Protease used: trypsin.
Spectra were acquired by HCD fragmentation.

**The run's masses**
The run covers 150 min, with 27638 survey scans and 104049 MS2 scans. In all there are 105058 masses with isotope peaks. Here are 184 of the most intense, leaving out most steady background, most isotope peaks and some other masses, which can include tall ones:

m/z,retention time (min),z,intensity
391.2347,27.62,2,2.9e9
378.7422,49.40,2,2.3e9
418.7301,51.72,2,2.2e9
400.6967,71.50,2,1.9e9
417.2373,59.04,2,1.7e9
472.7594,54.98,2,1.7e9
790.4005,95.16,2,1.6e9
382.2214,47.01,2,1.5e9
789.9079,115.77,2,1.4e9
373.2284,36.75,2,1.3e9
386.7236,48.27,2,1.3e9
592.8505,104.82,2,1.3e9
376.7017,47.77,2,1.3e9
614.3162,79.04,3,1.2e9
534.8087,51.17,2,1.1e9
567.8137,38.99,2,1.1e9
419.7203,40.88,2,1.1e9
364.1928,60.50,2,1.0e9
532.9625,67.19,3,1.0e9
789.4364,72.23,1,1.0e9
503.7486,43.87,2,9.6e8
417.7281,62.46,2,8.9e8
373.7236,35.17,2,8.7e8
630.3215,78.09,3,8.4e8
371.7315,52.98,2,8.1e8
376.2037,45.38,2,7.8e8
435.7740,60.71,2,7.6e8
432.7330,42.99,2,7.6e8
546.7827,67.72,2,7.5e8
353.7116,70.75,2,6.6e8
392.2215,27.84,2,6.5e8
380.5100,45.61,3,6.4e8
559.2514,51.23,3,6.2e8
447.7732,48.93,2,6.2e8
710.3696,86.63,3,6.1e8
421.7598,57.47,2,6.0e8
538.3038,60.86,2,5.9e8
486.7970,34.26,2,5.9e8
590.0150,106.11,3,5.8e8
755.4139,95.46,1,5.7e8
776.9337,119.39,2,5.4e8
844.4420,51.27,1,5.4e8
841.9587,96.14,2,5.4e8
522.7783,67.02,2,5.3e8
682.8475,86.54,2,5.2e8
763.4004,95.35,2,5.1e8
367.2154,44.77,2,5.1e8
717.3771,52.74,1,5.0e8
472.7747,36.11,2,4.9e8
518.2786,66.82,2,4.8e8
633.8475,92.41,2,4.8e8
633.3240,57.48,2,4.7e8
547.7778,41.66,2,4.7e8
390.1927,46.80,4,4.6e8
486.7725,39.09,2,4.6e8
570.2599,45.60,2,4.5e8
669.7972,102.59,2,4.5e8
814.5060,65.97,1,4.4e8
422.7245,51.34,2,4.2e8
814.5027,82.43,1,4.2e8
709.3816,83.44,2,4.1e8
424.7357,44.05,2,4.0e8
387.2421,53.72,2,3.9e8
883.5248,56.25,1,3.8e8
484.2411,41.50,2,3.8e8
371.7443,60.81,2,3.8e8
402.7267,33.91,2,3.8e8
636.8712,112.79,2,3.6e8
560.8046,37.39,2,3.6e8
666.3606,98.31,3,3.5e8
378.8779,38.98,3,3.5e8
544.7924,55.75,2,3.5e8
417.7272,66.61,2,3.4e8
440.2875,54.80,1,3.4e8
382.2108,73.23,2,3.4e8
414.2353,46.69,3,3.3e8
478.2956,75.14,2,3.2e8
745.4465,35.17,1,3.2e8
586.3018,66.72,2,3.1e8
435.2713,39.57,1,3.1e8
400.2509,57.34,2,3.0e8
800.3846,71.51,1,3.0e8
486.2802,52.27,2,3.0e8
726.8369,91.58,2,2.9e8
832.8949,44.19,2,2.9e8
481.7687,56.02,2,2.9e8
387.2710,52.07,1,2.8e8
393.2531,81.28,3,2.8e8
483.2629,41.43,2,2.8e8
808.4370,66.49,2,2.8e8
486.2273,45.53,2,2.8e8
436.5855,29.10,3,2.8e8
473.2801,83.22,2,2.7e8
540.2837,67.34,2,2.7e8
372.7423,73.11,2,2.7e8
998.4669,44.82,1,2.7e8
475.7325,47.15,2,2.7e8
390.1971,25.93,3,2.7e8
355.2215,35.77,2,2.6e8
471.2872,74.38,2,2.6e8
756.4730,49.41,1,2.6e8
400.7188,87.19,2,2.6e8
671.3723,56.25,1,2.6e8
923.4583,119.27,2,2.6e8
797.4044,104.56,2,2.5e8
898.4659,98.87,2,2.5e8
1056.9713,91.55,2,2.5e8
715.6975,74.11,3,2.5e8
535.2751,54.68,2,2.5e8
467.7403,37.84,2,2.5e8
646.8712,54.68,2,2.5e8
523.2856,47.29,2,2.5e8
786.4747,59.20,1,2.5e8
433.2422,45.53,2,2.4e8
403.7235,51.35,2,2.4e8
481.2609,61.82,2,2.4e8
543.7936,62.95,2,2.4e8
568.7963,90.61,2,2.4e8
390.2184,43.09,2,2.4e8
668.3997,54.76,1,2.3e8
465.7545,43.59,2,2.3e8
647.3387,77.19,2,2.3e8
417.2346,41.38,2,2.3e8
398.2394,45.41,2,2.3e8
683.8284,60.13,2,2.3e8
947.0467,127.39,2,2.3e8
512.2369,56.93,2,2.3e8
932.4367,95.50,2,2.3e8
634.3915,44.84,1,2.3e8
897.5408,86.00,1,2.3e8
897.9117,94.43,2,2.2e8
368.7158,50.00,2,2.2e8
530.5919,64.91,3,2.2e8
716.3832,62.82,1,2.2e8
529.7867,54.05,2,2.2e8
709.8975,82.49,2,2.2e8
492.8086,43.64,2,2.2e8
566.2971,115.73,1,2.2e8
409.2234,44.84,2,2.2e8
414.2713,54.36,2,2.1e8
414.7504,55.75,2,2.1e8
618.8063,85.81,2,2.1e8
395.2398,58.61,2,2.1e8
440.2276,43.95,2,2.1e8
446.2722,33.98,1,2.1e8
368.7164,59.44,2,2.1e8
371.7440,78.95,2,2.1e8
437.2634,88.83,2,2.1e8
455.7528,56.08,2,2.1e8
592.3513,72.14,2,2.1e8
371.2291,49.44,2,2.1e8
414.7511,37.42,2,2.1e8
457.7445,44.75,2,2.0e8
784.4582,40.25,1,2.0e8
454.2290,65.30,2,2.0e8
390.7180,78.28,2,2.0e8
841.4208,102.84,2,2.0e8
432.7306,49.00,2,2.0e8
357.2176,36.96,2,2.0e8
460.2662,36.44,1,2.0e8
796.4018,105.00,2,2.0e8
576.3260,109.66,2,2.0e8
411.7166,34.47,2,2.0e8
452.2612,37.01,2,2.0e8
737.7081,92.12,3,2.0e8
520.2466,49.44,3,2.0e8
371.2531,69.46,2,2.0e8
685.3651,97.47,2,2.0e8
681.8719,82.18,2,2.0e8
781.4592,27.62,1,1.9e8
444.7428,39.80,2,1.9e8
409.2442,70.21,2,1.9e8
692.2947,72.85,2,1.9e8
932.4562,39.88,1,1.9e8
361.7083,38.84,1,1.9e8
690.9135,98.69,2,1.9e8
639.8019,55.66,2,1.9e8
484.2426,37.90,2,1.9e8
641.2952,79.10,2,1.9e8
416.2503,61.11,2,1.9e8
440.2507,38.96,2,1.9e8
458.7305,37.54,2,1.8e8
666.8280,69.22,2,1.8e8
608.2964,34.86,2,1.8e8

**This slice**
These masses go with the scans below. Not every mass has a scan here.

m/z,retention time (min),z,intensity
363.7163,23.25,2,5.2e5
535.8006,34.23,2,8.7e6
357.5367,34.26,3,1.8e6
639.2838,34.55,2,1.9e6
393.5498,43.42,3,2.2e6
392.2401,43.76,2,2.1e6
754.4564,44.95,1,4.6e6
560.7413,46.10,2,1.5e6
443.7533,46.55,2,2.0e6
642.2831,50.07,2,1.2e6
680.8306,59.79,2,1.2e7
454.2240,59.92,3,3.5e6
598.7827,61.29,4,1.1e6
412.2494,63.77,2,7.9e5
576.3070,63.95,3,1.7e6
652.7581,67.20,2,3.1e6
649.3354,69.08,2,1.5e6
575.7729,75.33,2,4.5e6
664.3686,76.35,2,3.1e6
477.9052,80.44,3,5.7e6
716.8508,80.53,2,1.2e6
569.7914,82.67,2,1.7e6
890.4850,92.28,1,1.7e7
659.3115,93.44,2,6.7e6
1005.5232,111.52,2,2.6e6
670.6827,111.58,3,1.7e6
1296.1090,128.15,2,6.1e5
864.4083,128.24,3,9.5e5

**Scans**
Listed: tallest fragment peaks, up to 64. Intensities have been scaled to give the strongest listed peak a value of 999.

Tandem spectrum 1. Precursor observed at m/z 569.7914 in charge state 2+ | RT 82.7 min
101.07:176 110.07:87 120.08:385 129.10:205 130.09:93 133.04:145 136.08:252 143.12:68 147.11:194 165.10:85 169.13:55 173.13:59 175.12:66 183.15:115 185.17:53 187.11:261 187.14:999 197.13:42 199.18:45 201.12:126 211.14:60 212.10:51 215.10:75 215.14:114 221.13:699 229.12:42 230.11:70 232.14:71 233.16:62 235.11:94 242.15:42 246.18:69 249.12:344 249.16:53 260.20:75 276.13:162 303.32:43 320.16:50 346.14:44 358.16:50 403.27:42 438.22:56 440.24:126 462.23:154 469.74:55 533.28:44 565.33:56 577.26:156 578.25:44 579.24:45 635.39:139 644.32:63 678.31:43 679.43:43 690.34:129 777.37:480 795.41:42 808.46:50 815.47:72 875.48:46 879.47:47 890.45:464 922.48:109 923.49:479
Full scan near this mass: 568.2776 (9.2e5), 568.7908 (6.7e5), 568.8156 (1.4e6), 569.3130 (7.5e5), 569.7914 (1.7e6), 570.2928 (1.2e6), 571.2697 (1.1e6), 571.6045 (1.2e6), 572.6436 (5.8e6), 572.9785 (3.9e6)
Fragment matches:
175.12,y1 +R
232.14,y2 +G
462.23,y4 +TE
577.26,y5 +D
690.34,y6 +L
777.37,y7 +S
890.45,y8 +L
249.12,b2 +TF
221.13,a2
120.08,immonium F
Peptide: TFLSLDTEGR
Probability: 99%
Lower-ranked matches: none

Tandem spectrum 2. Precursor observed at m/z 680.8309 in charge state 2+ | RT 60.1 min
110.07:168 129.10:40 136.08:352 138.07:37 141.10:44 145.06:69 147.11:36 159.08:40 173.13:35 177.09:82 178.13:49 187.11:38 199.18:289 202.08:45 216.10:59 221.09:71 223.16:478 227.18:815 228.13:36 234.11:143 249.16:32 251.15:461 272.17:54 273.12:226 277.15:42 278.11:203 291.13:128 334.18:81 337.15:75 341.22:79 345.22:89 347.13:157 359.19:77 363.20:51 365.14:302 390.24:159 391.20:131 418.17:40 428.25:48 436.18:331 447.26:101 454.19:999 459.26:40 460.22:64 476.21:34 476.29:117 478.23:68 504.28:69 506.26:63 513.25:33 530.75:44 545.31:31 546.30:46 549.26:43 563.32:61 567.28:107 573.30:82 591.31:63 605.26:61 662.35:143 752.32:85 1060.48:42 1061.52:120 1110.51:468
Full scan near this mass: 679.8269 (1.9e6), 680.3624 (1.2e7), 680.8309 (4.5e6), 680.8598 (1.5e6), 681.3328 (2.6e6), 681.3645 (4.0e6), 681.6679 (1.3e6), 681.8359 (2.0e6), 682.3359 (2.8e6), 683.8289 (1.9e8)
Fragment matches:
147.11,y1 +K
359.19,y3 +PD
506.26,y4 +F
1110.51,y9
251.15,b2 +HL
129.10,y1-H2O
223.16,a2
476.21,int(PSYQ)
605.26,int(PSYQE)
752.32,int(PSYQEF)
110.07,immonium H
136.08,immonium Y
Peptide: HLPSYQEFPDK
Probability: 90%
Lower-ranked matches: none

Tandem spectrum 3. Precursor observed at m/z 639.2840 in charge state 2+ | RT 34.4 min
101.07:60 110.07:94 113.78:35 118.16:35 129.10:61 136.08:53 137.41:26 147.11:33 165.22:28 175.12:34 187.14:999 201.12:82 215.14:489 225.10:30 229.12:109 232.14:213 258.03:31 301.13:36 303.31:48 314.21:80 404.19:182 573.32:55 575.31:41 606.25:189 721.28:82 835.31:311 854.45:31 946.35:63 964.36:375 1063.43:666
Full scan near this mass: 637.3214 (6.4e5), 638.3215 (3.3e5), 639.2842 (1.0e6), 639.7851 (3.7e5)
Fragment matches:
175.12,y1 +R
232.14,y2 +G
404.19,y4 +GD
606.25,y6 +SD
721.28,y7 +D
835.31,y8 +N
964.36,y9 +E
1063.43,y10 +V
215.14,b2 +TI
314.21,b3 +V
946.35,y9-H2O
187.14,a2
201.12,int(VE-CO)
229.12,int(VE)
Peptide: TIVENDSDGDGR
Probability: 99%
Lower-ranked matches: none

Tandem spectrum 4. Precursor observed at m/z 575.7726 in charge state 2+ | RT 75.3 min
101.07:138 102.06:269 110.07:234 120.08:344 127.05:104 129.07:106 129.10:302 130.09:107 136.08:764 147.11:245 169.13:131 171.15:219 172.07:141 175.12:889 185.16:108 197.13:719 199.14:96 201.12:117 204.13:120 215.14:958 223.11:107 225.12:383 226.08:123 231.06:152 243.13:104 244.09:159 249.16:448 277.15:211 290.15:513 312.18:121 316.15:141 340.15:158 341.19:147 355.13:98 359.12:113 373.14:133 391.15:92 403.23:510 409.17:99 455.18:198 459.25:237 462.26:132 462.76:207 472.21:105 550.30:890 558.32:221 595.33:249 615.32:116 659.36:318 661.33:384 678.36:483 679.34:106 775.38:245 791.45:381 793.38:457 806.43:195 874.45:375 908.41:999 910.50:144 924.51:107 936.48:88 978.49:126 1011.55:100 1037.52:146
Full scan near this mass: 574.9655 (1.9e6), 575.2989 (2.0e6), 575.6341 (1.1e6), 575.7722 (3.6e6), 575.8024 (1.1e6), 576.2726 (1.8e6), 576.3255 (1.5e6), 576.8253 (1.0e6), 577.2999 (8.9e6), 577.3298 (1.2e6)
Fragment matches:
175.12,y1 +R
290.15,y2 +D
403.23,y3 +I
550.30,y4 +F
678.36,y5 +Q
793.38,y6 +D
908.41,y7 +D
243.13,b2 +EL
661.33,y5-NH3
775.38,y6-H2O
225.12,b2-H2O
340.15,b3-H2O
455.18,b4-H2O
102.06,a1
215.14,a2
231.06,int(DD)
244.09,int(DQ)
359.12,int(DDQ)
101.07,immonium Q
120.08,immonium F
Peptide: ELDDQFIDR
Probability: 99%
Lower-ranked matches: none

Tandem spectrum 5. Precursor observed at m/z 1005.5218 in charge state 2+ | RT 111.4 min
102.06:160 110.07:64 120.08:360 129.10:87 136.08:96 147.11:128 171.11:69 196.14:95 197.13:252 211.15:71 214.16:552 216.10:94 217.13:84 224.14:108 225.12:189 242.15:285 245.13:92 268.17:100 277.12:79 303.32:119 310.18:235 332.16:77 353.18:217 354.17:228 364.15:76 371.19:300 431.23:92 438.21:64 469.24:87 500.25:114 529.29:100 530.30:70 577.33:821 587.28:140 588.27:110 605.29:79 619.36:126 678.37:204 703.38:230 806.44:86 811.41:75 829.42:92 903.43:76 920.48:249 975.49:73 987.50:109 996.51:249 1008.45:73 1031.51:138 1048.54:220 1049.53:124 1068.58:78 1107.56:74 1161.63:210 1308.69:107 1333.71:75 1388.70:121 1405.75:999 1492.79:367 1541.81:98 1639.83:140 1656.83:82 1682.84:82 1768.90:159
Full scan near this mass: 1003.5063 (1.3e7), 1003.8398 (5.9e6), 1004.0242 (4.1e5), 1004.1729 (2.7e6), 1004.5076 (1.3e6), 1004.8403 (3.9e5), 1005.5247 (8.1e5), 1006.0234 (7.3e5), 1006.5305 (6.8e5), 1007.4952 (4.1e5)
Fragment matches:
147.11,y1 +K
310.18,y2 +Y
577.33,y5 +PGI
678.37,y6 +T
806.44,y7 +Q
920.48,y8 +N
1048.54,y9 +Q
1161.63,y10 +L
1308.69,y11 +F
1405.75,y12 +P
703.38,y12++
1492.79,y13 +S
1639.83,y14 +F
1768.90,y15 +E
242.15,b2 +QI
371.19,b3 +E
605.29,b5 +FS
129.10,y1-H2O
1031.51,y9-NH3
1388.70,y12-NH3
811.41,y14-H2O++
224.14,b2-H2O
225.12,b2-NH3
353.18,b3-H2O
354.17,b3-NH3
500.25,b4-H2O
587.28,b5-H2O
588.27,b5-NH3
1682.84,b15-H2O
214.16,a2
996.51,parent-H2O++
171.11,int(GI)
217.13,int(PF-CO)
245.13,int(PF)
268.17,int(PGI)
277.12,int(EF)
332.16,int(FSP)
364.15,int(EFS)
431.23,int(PGIY)
102.06,immonium E
120.08,immonium F
136.08,immonium Y
Peptide: QIEFSPFLQNQTPGIYK
Probability: 99%
Lower-ranked matches: none

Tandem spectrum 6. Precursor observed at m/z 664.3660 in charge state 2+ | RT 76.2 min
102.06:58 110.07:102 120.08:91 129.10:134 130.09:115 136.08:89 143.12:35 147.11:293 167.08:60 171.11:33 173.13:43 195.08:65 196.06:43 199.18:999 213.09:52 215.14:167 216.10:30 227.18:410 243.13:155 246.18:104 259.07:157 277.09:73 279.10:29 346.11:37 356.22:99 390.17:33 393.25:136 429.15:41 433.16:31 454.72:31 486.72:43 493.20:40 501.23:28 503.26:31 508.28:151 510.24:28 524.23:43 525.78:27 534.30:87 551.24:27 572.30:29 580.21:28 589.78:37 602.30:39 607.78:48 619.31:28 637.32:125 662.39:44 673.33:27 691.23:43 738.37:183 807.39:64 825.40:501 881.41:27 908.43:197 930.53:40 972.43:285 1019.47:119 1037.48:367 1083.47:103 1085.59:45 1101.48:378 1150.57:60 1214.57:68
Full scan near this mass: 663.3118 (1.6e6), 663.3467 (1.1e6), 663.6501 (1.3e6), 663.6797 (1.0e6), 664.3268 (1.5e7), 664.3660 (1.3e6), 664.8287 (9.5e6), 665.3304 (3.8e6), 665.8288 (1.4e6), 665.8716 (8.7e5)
Fragment matches: no ion series assigned
Peptide: no confident match

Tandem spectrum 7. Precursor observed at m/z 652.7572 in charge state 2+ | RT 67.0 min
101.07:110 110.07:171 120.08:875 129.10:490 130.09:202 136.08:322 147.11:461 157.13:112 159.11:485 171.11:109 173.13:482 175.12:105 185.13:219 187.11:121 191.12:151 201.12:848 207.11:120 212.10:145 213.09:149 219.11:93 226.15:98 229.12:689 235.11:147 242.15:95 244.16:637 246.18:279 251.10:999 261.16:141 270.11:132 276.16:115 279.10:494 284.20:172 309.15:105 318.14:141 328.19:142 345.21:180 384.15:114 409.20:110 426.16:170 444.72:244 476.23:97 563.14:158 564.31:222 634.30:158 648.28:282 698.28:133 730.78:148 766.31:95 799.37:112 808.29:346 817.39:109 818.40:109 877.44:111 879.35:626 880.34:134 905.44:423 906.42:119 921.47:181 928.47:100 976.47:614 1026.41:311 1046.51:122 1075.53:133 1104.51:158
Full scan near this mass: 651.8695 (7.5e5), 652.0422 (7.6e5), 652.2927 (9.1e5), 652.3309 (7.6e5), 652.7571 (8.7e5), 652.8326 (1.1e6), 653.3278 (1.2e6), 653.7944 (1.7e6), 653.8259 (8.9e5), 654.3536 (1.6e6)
Fragment matches:
147.11,y1 +K
246.18,y2 +V
476.23,y4 +DD
648.28,y6 +GD
879.35,y8 +AC(cam)
1026.41,y9 +F
279.10,b2 +DY
426.16,b3 +F
129.10,y1-H2O
130.09,y1-NH3
251.10,a2
120.08,immonium F
136.08,immonium Y
Peptide: DYFAC(cam)GDDDVK
Probability: 99%
Lower-ranked matches: none

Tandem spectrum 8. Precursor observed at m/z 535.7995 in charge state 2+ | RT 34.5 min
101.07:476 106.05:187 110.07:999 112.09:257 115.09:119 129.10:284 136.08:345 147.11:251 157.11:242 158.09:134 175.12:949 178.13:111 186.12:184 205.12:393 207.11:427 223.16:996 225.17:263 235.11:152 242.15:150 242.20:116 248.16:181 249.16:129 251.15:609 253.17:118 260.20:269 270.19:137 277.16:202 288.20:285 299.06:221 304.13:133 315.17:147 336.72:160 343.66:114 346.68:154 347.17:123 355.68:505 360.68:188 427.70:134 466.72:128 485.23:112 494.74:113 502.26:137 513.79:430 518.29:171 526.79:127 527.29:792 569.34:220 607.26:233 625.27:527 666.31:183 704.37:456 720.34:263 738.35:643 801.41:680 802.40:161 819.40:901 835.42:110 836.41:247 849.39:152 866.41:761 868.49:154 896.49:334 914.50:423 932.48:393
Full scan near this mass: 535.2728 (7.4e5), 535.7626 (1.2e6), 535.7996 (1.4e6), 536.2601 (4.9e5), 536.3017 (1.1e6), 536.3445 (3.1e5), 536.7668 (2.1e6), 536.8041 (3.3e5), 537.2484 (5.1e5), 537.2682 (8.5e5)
Fragment matches:
175.12,y1 +R
502.26,y4 +PTE
801.41,y7 +PTT
914.50,y8 +L
270.19,b2 +RL
569.34,b5 +PTT
896.49,b8 +PTE
157.11,y1-H2O
158.09,y1-NH3
485.23,y4-NH3
253.17,b2-NH3
242.20,a2
868.49,a8
526.79,parent-H2O++
527.29,parent-NH3++
112.09,immonium R-NH3
Peptide: RLPTTPTER
Probability: 99%
Lower-ranked matches: none

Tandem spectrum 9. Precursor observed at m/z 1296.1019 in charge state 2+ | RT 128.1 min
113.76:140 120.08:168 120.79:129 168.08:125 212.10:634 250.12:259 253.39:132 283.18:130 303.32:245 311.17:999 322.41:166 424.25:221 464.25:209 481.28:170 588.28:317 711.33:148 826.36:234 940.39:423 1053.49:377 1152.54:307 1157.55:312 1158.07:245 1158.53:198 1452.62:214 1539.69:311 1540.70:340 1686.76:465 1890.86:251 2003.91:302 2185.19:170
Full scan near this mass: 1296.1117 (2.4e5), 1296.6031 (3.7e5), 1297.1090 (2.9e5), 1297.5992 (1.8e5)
Fragment matches:
711.33,y6
826.36,y7 +D
940.39,y8 +N
1053.49,y9 +I
1152.54,y10 +V
1539.69,y14
1686.76,y15 +F
1890.86,y17 +GF
2003.91,y18 +L
1157.55,y21++ +PNV
588.28,b5
250.12,a2
212.10,int(PN)
311.17,int(PNV)
424.25,int(PNVL)
481.28,int(PNVLG)
120.08,immonium F
1540.70,y14 M+1
Peptide: NYPNVLGFFSGNEVINDQSDYAK
Probability: 90%
Lower-ranked matches: none

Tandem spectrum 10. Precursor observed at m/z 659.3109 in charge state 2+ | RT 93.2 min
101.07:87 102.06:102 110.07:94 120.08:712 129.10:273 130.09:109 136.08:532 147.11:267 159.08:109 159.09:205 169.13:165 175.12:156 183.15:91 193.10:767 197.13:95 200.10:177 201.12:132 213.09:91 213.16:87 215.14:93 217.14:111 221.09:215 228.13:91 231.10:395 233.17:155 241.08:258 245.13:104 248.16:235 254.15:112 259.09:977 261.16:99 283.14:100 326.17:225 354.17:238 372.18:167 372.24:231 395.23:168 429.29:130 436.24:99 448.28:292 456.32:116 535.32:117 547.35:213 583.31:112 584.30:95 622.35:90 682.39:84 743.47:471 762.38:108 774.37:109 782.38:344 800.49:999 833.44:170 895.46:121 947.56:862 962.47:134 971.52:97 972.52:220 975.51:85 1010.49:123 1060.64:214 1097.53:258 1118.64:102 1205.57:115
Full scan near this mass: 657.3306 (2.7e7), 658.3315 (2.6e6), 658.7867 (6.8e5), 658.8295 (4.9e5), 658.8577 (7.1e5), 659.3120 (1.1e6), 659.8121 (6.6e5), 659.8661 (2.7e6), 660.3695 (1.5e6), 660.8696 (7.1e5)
Fragment matches:
147.11,y1 +K
248.16,y2 +T
395.23,y3 +F
622.35,y5 +NI
782.38,y6 +C(cam)
895.46,y7 +I
1010.49,y8 +D
1097.53,y9 +S
221.09,b2 +GY
129.10,y1-H2O
130.09,y1-NH3
193.10,a2
120.08,immonium F
136.08,immonium Y
Peptide: GYSDIC(cam)NIFTK
Probability: 99%
Lower-ranked matches: none
Likely co-fragmented peptide: EEIFGPVVTVTK (2+, m/z 659.87): b2 259.09, b3 372.18, y4 448.28, y5 547.35, y7 743.47, y8 800.49, y9 947.56, y10 1060.64

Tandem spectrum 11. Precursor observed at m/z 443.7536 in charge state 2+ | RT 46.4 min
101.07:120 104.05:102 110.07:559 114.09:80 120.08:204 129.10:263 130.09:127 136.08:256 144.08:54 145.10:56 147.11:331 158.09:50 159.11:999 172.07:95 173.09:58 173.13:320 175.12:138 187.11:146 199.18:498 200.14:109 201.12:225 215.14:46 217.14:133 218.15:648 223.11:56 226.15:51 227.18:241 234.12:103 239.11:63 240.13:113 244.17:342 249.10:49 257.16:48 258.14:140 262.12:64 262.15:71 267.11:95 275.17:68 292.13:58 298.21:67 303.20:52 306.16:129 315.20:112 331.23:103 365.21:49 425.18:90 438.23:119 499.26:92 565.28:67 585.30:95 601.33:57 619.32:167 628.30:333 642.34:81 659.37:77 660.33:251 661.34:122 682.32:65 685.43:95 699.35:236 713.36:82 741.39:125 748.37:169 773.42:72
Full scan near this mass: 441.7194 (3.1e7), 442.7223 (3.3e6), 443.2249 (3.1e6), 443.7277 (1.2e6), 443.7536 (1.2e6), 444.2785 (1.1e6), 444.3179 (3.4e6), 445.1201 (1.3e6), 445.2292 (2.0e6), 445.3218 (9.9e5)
Fragment matches:
147.11,y1 +K
303.20,y3 +VG
660.33,y7
773.42,y8 +L
227.18,b2 +LL
129.10,y1-H2O
130.09,y1-NH3
187.11,y2-NH3
585.30,y6-H2O
199.18,a2
101.07,immonium Q
Peptide: LLGQGDVGK
Probability: 90%
Lower-ranked matches: IIQEQQK [5%]
The evidence is split between these peptides.

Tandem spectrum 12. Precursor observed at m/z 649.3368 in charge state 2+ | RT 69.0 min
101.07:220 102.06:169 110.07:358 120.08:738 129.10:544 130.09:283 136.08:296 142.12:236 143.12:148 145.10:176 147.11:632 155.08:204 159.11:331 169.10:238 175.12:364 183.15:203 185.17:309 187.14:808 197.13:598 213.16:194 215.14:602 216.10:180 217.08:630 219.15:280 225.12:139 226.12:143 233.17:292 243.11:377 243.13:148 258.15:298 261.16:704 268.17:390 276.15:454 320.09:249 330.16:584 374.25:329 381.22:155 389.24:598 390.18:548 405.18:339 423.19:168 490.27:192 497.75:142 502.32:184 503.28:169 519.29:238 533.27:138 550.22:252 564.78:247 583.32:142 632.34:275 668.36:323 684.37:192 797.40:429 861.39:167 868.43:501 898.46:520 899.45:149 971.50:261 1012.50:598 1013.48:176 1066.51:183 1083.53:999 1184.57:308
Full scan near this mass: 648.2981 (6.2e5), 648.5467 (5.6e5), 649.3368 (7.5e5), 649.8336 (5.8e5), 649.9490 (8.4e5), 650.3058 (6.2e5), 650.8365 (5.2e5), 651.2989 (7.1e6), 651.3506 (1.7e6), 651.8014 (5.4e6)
Fragment matches:
147.11,y1 +K
381.22,y3 +SF
668.36,y6 +SLS
797.40,y7 +E
898.46,y8 +T
1012.50,y9 +N
1083.53,y10 +A
1184.57,y11 +T
215.14,b2 +LT
129.10,y1-H2O
130.09,y1-NH3
497.75,y9-H2O++
1066.51,y10-NH3
533.27,y10-H2O++
197.13,b2-H2O
268.17,b3-H2O
899.45,b9-H2O
187.14,a2
330.16,int(ESL)
102.06,immonium E
120.08,immonium F
Peptide: LTANTESLSSFK
Probability: 99%
Lower-ranked matches: none

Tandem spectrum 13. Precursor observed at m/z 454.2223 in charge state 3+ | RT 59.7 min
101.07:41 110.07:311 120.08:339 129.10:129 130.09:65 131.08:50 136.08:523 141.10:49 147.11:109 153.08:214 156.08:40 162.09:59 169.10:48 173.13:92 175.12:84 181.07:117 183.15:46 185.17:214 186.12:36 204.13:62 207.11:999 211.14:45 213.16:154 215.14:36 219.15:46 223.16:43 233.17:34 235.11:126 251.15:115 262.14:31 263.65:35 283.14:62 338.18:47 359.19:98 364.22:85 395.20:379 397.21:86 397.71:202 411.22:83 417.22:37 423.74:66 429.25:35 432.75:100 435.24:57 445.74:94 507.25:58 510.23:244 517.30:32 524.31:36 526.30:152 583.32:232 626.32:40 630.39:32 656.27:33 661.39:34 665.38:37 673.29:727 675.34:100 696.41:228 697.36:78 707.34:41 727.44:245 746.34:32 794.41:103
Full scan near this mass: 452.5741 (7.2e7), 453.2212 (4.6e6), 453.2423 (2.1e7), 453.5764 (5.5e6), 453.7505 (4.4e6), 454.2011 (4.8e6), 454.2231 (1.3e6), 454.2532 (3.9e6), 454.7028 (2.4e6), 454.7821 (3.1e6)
Same neutral mass as scan 2, in a different charge state and at about the same time. Recurring here: that scan's b2, y1 and y3.
Fragment matches:
147.11,y1 +K
262.14,y2 +D
359.19,y3 +P
251.15,b2 +HL
435.24,b4 +PS
129.10,y1-H2O
130.09,y1-NH3
746.34,y6-NH3
417.22,b4-H2O
223.16,a2
101.07,immonium Q
110.07,immonium H
120.08,immonium F
136.08,immonium Y
Peptide: HLPSYQEFPDK
Probability: 98%
Lower-ranked matches: none

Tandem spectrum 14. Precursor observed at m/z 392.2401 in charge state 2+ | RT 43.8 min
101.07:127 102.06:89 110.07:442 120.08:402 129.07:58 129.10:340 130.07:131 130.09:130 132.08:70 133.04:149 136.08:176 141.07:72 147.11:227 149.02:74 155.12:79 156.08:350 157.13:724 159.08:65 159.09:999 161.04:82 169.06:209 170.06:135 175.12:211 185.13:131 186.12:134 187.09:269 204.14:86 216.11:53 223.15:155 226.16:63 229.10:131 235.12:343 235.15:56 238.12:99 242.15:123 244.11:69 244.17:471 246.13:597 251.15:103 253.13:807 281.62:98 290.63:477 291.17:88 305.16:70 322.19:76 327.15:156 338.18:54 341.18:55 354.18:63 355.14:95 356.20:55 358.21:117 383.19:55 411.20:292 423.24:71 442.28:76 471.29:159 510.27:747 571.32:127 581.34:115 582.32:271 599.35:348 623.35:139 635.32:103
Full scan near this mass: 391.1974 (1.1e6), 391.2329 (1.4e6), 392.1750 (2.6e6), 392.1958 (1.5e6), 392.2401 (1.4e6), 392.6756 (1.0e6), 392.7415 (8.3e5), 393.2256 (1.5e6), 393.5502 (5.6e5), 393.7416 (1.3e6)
Fragment matches:
147.11,y1 +K
244.17,y2 +P
358.21,y3 +N
471.29,y4 +L
599.35,y5 +Q
185.13,b2 +AL
129.10,y1-H2O
130.09,y1-NH3
226.16,y2-H2O
341.18,y3-NH3
582.32,y5-NH3
157.13,a2
356.20,int(QLN)
101.07,immonium Q
Peptide: ALQLNPK
Probability: 99%
Lower-ranked matches: none

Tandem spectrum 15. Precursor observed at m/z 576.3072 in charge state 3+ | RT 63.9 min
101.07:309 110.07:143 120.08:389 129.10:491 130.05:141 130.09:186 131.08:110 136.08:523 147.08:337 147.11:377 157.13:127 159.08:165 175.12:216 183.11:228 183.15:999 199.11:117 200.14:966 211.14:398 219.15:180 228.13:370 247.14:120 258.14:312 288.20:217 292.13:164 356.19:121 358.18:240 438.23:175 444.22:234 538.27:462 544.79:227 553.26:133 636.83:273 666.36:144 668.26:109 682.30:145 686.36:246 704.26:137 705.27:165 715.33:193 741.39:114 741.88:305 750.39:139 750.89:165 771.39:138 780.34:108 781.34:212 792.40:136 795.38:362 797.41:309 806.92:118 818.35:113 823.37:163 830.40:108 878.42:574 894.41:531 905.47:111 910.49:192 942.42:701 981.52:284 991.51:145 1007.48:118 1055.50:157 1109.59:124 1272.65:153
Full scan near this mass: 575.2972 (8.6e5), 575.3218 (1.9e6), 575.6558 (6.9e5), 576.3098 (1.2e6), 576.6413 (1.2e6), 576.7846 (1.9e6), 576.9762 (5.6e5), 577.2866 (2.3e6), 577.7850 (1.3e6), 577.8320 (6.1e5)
Fragment matches:
175.12,y1 +R
538.27,y4 +PHE
666.36,y5 +K
797.41,y6 +M
910.49,y7 +I
981.52,y8 +A
1109.59,y9 +Q
1272.65,y10 +Y
636.83,y10++
686.36,y11++ +V
750.39,y12++ +Q
228.13,b2 +NL
356.19,b3 +Q
741.39,y12-H2O++
741.88,y12-NH3++
438.23,b4-NH3
200.14,a2
101.07,immonium Q
110.07,immonium H
136.08,immonium Y
750.89,y12++ M+1
Peptide: NLQVYQAIMKPHER
Probability: 99%
Lower-ranked matches: none

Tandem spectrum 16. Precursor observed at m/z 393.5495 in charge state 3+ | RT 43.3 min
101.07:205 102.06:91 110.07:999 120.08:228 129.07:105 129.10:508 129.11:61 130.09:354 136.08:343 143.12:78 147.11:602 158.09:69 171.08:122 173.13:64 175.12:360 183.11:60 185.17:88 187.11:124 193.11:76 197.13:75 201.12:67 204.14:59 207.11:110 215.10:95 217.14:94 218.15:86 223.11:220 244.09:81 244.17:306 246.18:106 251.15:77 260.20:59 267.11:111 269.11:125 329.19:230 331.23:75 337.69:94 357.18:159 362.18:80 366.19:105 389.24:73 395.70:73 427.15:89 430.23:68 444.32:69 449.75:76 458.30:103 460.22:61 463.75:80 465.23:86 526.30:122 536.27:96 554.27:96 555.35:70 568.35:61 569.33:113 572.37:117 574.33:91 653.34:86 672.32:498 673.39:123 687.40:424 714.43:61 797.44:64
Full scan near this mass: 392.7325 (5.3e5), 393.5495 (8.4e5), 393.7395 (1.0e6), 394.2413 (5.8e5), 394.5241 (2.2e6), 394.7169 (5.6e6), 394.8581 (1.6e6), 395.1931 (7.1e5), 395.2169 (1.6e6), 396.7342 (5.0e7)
Fragment matches:
147.11,y1 +K
260.20,y2 +L
389.24,y3 +E
526.30,y4 +H
797.44,y7 +TAV
269.11,b2 +HM
554.27,b5 +LTA
653.34,b6 +V
395.70,b7++ +H
460.22,b8++ +E
129.10,y1-H2O
130.09,y1-NH3
465.23,b4-H2O
536.27,b5-H2O
102.06,immonium E
110.07,immonium H
Peptide: HMLTAVHELK
Probability: 99%
Lower-ranked matches: none

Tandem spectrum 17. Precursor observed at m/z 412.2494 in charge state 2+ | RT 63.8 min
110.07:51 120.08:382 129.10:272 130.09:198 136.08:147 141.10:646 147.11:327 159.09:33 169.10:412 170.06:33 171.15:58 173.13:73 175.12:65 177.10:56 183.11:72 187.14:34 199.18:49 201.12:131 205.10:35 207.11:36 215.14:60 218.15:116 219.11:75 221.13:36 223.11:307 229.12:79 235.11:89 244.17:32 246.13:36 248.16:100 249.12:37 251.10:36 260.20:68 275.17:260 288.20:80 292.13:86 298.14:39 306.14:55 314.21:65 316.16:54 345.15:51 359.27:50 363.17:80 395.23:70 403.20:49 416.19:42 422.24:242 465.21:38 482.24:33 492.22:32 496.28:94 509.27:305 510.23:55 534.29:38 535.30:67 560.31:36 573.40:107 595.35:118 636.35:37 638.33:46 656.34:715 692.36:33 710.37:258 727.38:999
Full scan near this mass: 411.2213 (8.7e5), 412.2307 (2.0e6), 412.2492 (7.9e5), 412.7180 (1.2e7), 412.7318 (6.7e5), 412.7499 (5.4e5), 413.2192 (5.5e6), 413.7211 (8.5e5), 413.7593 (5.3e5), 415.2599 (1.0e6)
Fragment matches:
147.11,y1 +K
260.20,y2 +I
359.27,y3 +V
573.40,y5 +TI
251.10,b2 +SY
129.10,y1-H2O
130.09,y1-NH3
223.11,a2
136.08,immonium Y
Peptide: SYTIVIK
Probability: 85%
Lower-ranked matches: none

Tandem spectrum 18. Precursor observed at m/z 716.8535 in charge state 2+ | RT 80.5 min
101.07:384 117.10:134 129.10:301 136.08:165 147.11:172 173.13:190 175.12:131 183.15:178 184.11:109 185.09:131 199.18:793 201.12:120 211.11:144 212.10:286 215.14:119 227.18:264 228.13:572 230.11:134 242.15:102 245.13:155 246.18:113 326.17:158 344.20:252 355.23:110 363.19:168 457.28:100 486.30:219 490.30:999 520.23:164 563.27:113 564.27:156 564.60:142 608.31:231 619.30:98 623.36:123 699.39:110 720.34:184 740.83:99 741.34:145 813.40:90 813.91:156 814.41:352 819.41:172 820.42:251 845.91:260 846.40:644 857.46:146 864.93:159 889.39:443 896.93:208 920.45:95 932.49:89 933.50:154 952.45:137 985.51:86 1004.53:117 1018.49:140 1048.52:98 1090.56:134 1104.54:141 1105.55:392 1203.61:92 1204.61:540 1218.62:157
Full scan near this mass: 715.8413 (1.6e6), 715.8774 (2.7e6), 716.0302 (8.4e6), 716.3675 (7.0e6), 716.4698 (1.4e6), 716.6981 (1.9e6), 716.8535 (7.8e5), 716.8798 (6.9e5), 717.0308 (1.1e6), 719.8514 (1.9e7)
Fragment matches:
175.12,y1 +R
486.30,y4 +PTI
623.36,y5 +H
857.46,y7 +SF
1004.53,y8 +F
608.31,y10++ +PN
Peptide: DTPNFSFHPTIR as its M+1 isotope
Probability: 85%
Lower-ranked matches: none

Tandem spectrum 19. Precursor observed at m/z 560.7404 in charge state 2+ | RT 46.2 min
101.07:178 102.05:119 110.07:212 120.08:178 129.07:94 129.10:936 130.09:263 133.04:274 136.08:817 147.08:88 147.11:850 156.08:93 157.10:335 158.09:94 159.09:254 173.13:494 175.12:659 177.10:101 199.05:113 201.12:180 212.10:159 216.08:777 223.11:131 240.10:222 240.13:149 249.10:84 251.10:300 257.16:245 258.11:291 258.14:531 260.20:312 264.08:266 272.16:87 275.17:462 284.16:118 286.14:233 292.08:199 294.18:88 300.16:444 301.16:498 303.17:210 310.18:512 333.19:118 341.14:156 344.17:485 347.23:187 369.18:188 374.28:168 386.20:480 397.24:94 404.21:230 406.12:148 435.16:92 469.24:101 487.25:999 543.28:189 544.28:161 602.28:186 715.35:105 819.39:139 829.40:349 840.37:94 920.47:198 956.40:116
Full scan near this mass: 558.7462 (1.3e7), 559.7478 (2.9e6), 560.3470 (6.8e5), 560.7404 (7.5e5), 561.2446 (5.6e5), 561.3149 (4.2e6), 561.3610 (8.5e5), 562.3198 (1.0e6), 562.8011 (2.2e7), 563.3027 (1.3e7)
Fragment matches:
147.11,y1 +K
487.25,y4 +PNE
602.28,y5 +D
715.35,y6 +I
829.40,y7 +N
292.08,b2 +C(cam)M
406.12,b3 +N
129.10,y1-H2O
130.09,y1-NH3
258.14,y2-H2O
469.24,y4-H2O
133.04,a1
264.08,a2
341.14,int(PNE)
102.05,immonium E
Peptide: C(cam)MNIDPNEK
Probability: 99%
Lower-ranked matches: none

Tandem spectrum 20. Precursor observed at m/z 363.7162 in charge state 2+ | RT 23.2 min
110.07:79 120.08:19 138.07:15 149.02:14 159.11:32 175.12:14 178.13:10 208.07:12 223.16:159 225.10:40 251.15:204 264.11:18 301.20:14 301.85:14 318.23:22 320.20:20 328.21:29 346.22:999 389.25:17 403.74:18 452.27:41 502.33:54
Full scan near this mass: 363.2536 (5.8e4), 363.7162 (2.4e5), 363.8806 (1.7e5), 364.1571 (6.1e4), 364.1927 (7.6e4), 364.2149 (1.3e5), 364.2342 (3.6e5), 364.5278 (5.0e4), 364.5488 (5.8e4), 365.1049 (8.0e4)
Fragment matches: no ion series assigned
Peptide: unidentified

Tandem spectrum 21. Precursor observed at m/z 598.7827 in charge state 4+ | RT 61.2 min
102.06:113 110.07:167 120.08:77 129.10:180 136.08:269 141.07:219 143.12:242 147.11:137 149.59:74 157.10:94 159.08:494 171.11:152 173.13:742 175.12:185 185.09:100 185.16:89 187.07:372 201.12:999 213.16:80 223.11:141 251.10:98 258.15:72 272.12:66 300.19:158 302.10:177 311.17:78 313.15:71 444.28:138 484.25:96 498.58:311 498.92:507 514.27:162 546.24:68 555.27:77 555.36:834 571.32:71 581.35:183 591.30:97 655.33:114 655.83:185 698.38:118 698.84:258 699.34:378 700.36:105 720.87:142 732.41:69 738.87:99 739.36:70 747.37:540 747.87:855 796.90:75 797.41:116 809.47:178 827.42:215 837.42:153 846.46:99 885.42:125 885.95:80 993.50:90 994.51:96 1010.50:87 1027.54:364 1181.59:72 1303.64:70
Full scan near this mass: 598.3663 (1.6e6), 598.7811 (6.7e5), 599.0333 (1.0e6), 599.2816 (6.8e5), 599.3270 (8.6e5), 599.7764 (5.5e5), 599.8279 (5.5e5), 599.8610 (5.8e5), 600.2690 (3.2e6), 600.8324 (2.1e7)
Fragment matches:
147.11,y1 +K
444.28,y4 +PLS
732.41,y6 +C(cam)K
846.46,y7 +N
720.87,y13++
1010.50,y18++
187.07,b2 +GE
302.10,b3 +D
129.10,y1-H2O
159.08,a2
102.06,immonium E
110.07,immonium H
136.08,immonium Y
Peptide: GEDASYETVHDATGINC(cam)KPLSK
Probability: 90%
Lower-ranked matches: none

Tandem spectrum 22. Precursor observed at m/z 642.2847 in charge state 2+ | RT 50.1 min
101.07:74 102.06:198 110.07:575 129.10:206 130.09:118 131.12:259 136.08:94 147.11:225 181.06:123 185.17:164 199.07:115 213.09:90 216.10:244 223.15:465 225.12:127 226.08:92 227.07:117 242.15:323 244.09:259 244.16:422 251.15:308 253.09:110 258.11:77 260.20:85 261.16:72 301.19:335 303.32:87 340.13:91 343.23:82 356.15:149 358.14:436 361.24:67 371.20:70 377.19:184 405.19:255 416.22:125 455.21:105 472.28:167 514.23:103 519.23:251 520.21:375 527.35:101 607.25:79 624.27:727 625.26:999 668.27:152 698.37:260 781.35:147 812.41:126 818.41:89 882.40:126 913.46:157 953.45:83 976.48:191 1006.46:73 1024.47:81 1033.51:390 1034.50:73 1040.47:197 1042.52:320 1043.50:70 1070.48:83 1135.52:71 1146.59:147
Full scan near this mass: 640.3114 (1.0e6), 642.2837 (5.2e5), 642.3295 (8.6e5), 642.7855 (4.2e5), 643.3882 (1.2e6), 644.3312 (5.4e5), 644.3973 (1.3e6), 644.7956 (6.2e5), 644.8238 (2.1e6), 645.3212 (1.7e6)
Fragment matches:
147.11,y1 +K
668.27,y5
781.35,y6 +I
882.40,y7 +T
953.45,y8 +A
1040.47,y9 +S
244.09,b2 +NE
129.10,y1-H2O
130.09,y1-NH3
818.41,y7-CH4SO
976.48,y9-CH4SO
226.08,b2-H2O
227.07,b2-NH3
216.10,a2
102.06,immonium E
Peptide: NESATINEM(ox)MK
Probability: 50%
Lower-ranked matches: NESATINEMM(ox)K [35%]
Localization is not certain.

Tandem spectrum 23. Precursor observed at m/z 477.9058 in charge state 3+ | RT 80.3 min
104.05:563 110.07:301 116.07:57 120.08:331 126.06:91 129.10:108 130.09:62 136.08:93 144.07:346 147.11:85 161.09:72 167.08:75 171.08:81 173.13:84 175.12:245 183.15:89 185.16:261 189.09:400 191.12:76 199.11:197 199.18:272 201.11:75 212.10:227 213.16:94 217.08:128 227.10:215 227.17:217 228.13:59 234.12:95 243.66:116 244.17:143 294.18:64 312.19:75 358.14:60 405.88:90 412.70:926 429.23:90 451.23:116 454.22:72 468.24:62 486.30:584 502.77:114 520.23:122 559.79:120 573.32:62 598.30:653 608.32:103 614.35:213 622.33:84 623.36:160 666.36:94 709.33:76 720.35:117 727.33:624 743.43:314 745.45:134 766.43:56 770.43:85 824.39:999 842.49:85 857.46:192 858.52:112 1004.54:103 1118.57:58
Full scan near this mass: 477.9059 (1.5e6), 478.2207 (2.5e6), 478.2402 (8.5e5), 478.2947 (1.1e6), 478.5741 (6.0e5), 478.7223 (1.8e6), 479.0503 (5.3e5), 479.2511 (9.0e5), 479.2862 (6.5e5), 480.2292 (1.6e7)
Fragment matches:
175.12,y1 +R
486.30,y4 +PTI
243.66,y4++
623.36,y5 +H
312.19,y5++
770.43,y6 +F
857.46,y7 +S
429.23,y7++
1004.54,y8 +F
502.77,y8++
1118.57,y9 +N
559.79,y9++
608.32,y10++ +P
405.88,y10+++
217.08,b2 +DT
189.09,a2
110.07,immonium H
120.08,immonium F
Peptide: DTPNFSFHPTIR
Probability: 99%
Lower-ranked matches: none

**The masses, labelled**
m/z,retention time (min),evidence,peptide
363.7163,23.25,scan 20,unknown
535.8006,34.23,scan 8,RLPTTPTER
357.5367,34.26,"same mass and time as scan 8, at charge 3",RLPTTPTER
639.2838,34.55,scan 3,TIVENDSDGDGR
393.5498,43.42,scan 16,HMLTAVHELK
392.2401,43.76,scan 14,ALQLNPK
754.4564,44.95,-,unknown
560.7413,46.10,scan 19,C(cam)MNIDPNEK
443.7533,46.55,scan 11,LLGQGDVGK
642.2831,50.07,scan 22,NESATINEM(ox)MK (site uncertain)
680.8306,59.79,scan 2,HLPSYQEFPDK
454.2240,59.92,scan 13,HLPSYQEFPDK
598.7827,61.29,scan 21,GEDASYETVHDATGINC(cam)KPLSK
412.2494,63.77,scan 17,SYTIVIK
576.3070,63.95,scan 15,NLQVYQAIMKPHER
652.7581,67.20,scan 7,DYFAC(cam)GDDDVK
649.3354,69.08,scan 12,LTANTESLSSFK
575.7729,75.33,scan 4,ELDDQFIDR
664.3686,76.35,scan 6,unknown
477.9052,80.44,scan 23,DTPNFSFHPTIR
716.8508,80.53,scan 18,DTPNFSFHPTIR as its M+1 isotope
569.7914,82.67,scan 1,TFLSLDTEGR
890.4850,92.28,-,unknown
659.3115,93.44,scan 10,GYSDIC(cam)NIFTK
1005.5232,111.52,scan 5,QIEFSPFLQNQTPGIYK
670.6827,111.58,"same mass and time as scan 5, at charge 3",QIEFSPFLQNQTPGIYK
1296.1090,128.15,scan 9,NYPNVLGFFSGNEVINDQSDYAK
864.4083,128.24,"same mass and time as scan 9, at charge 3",NYPNVLGFFSGNEVINDQSDYAK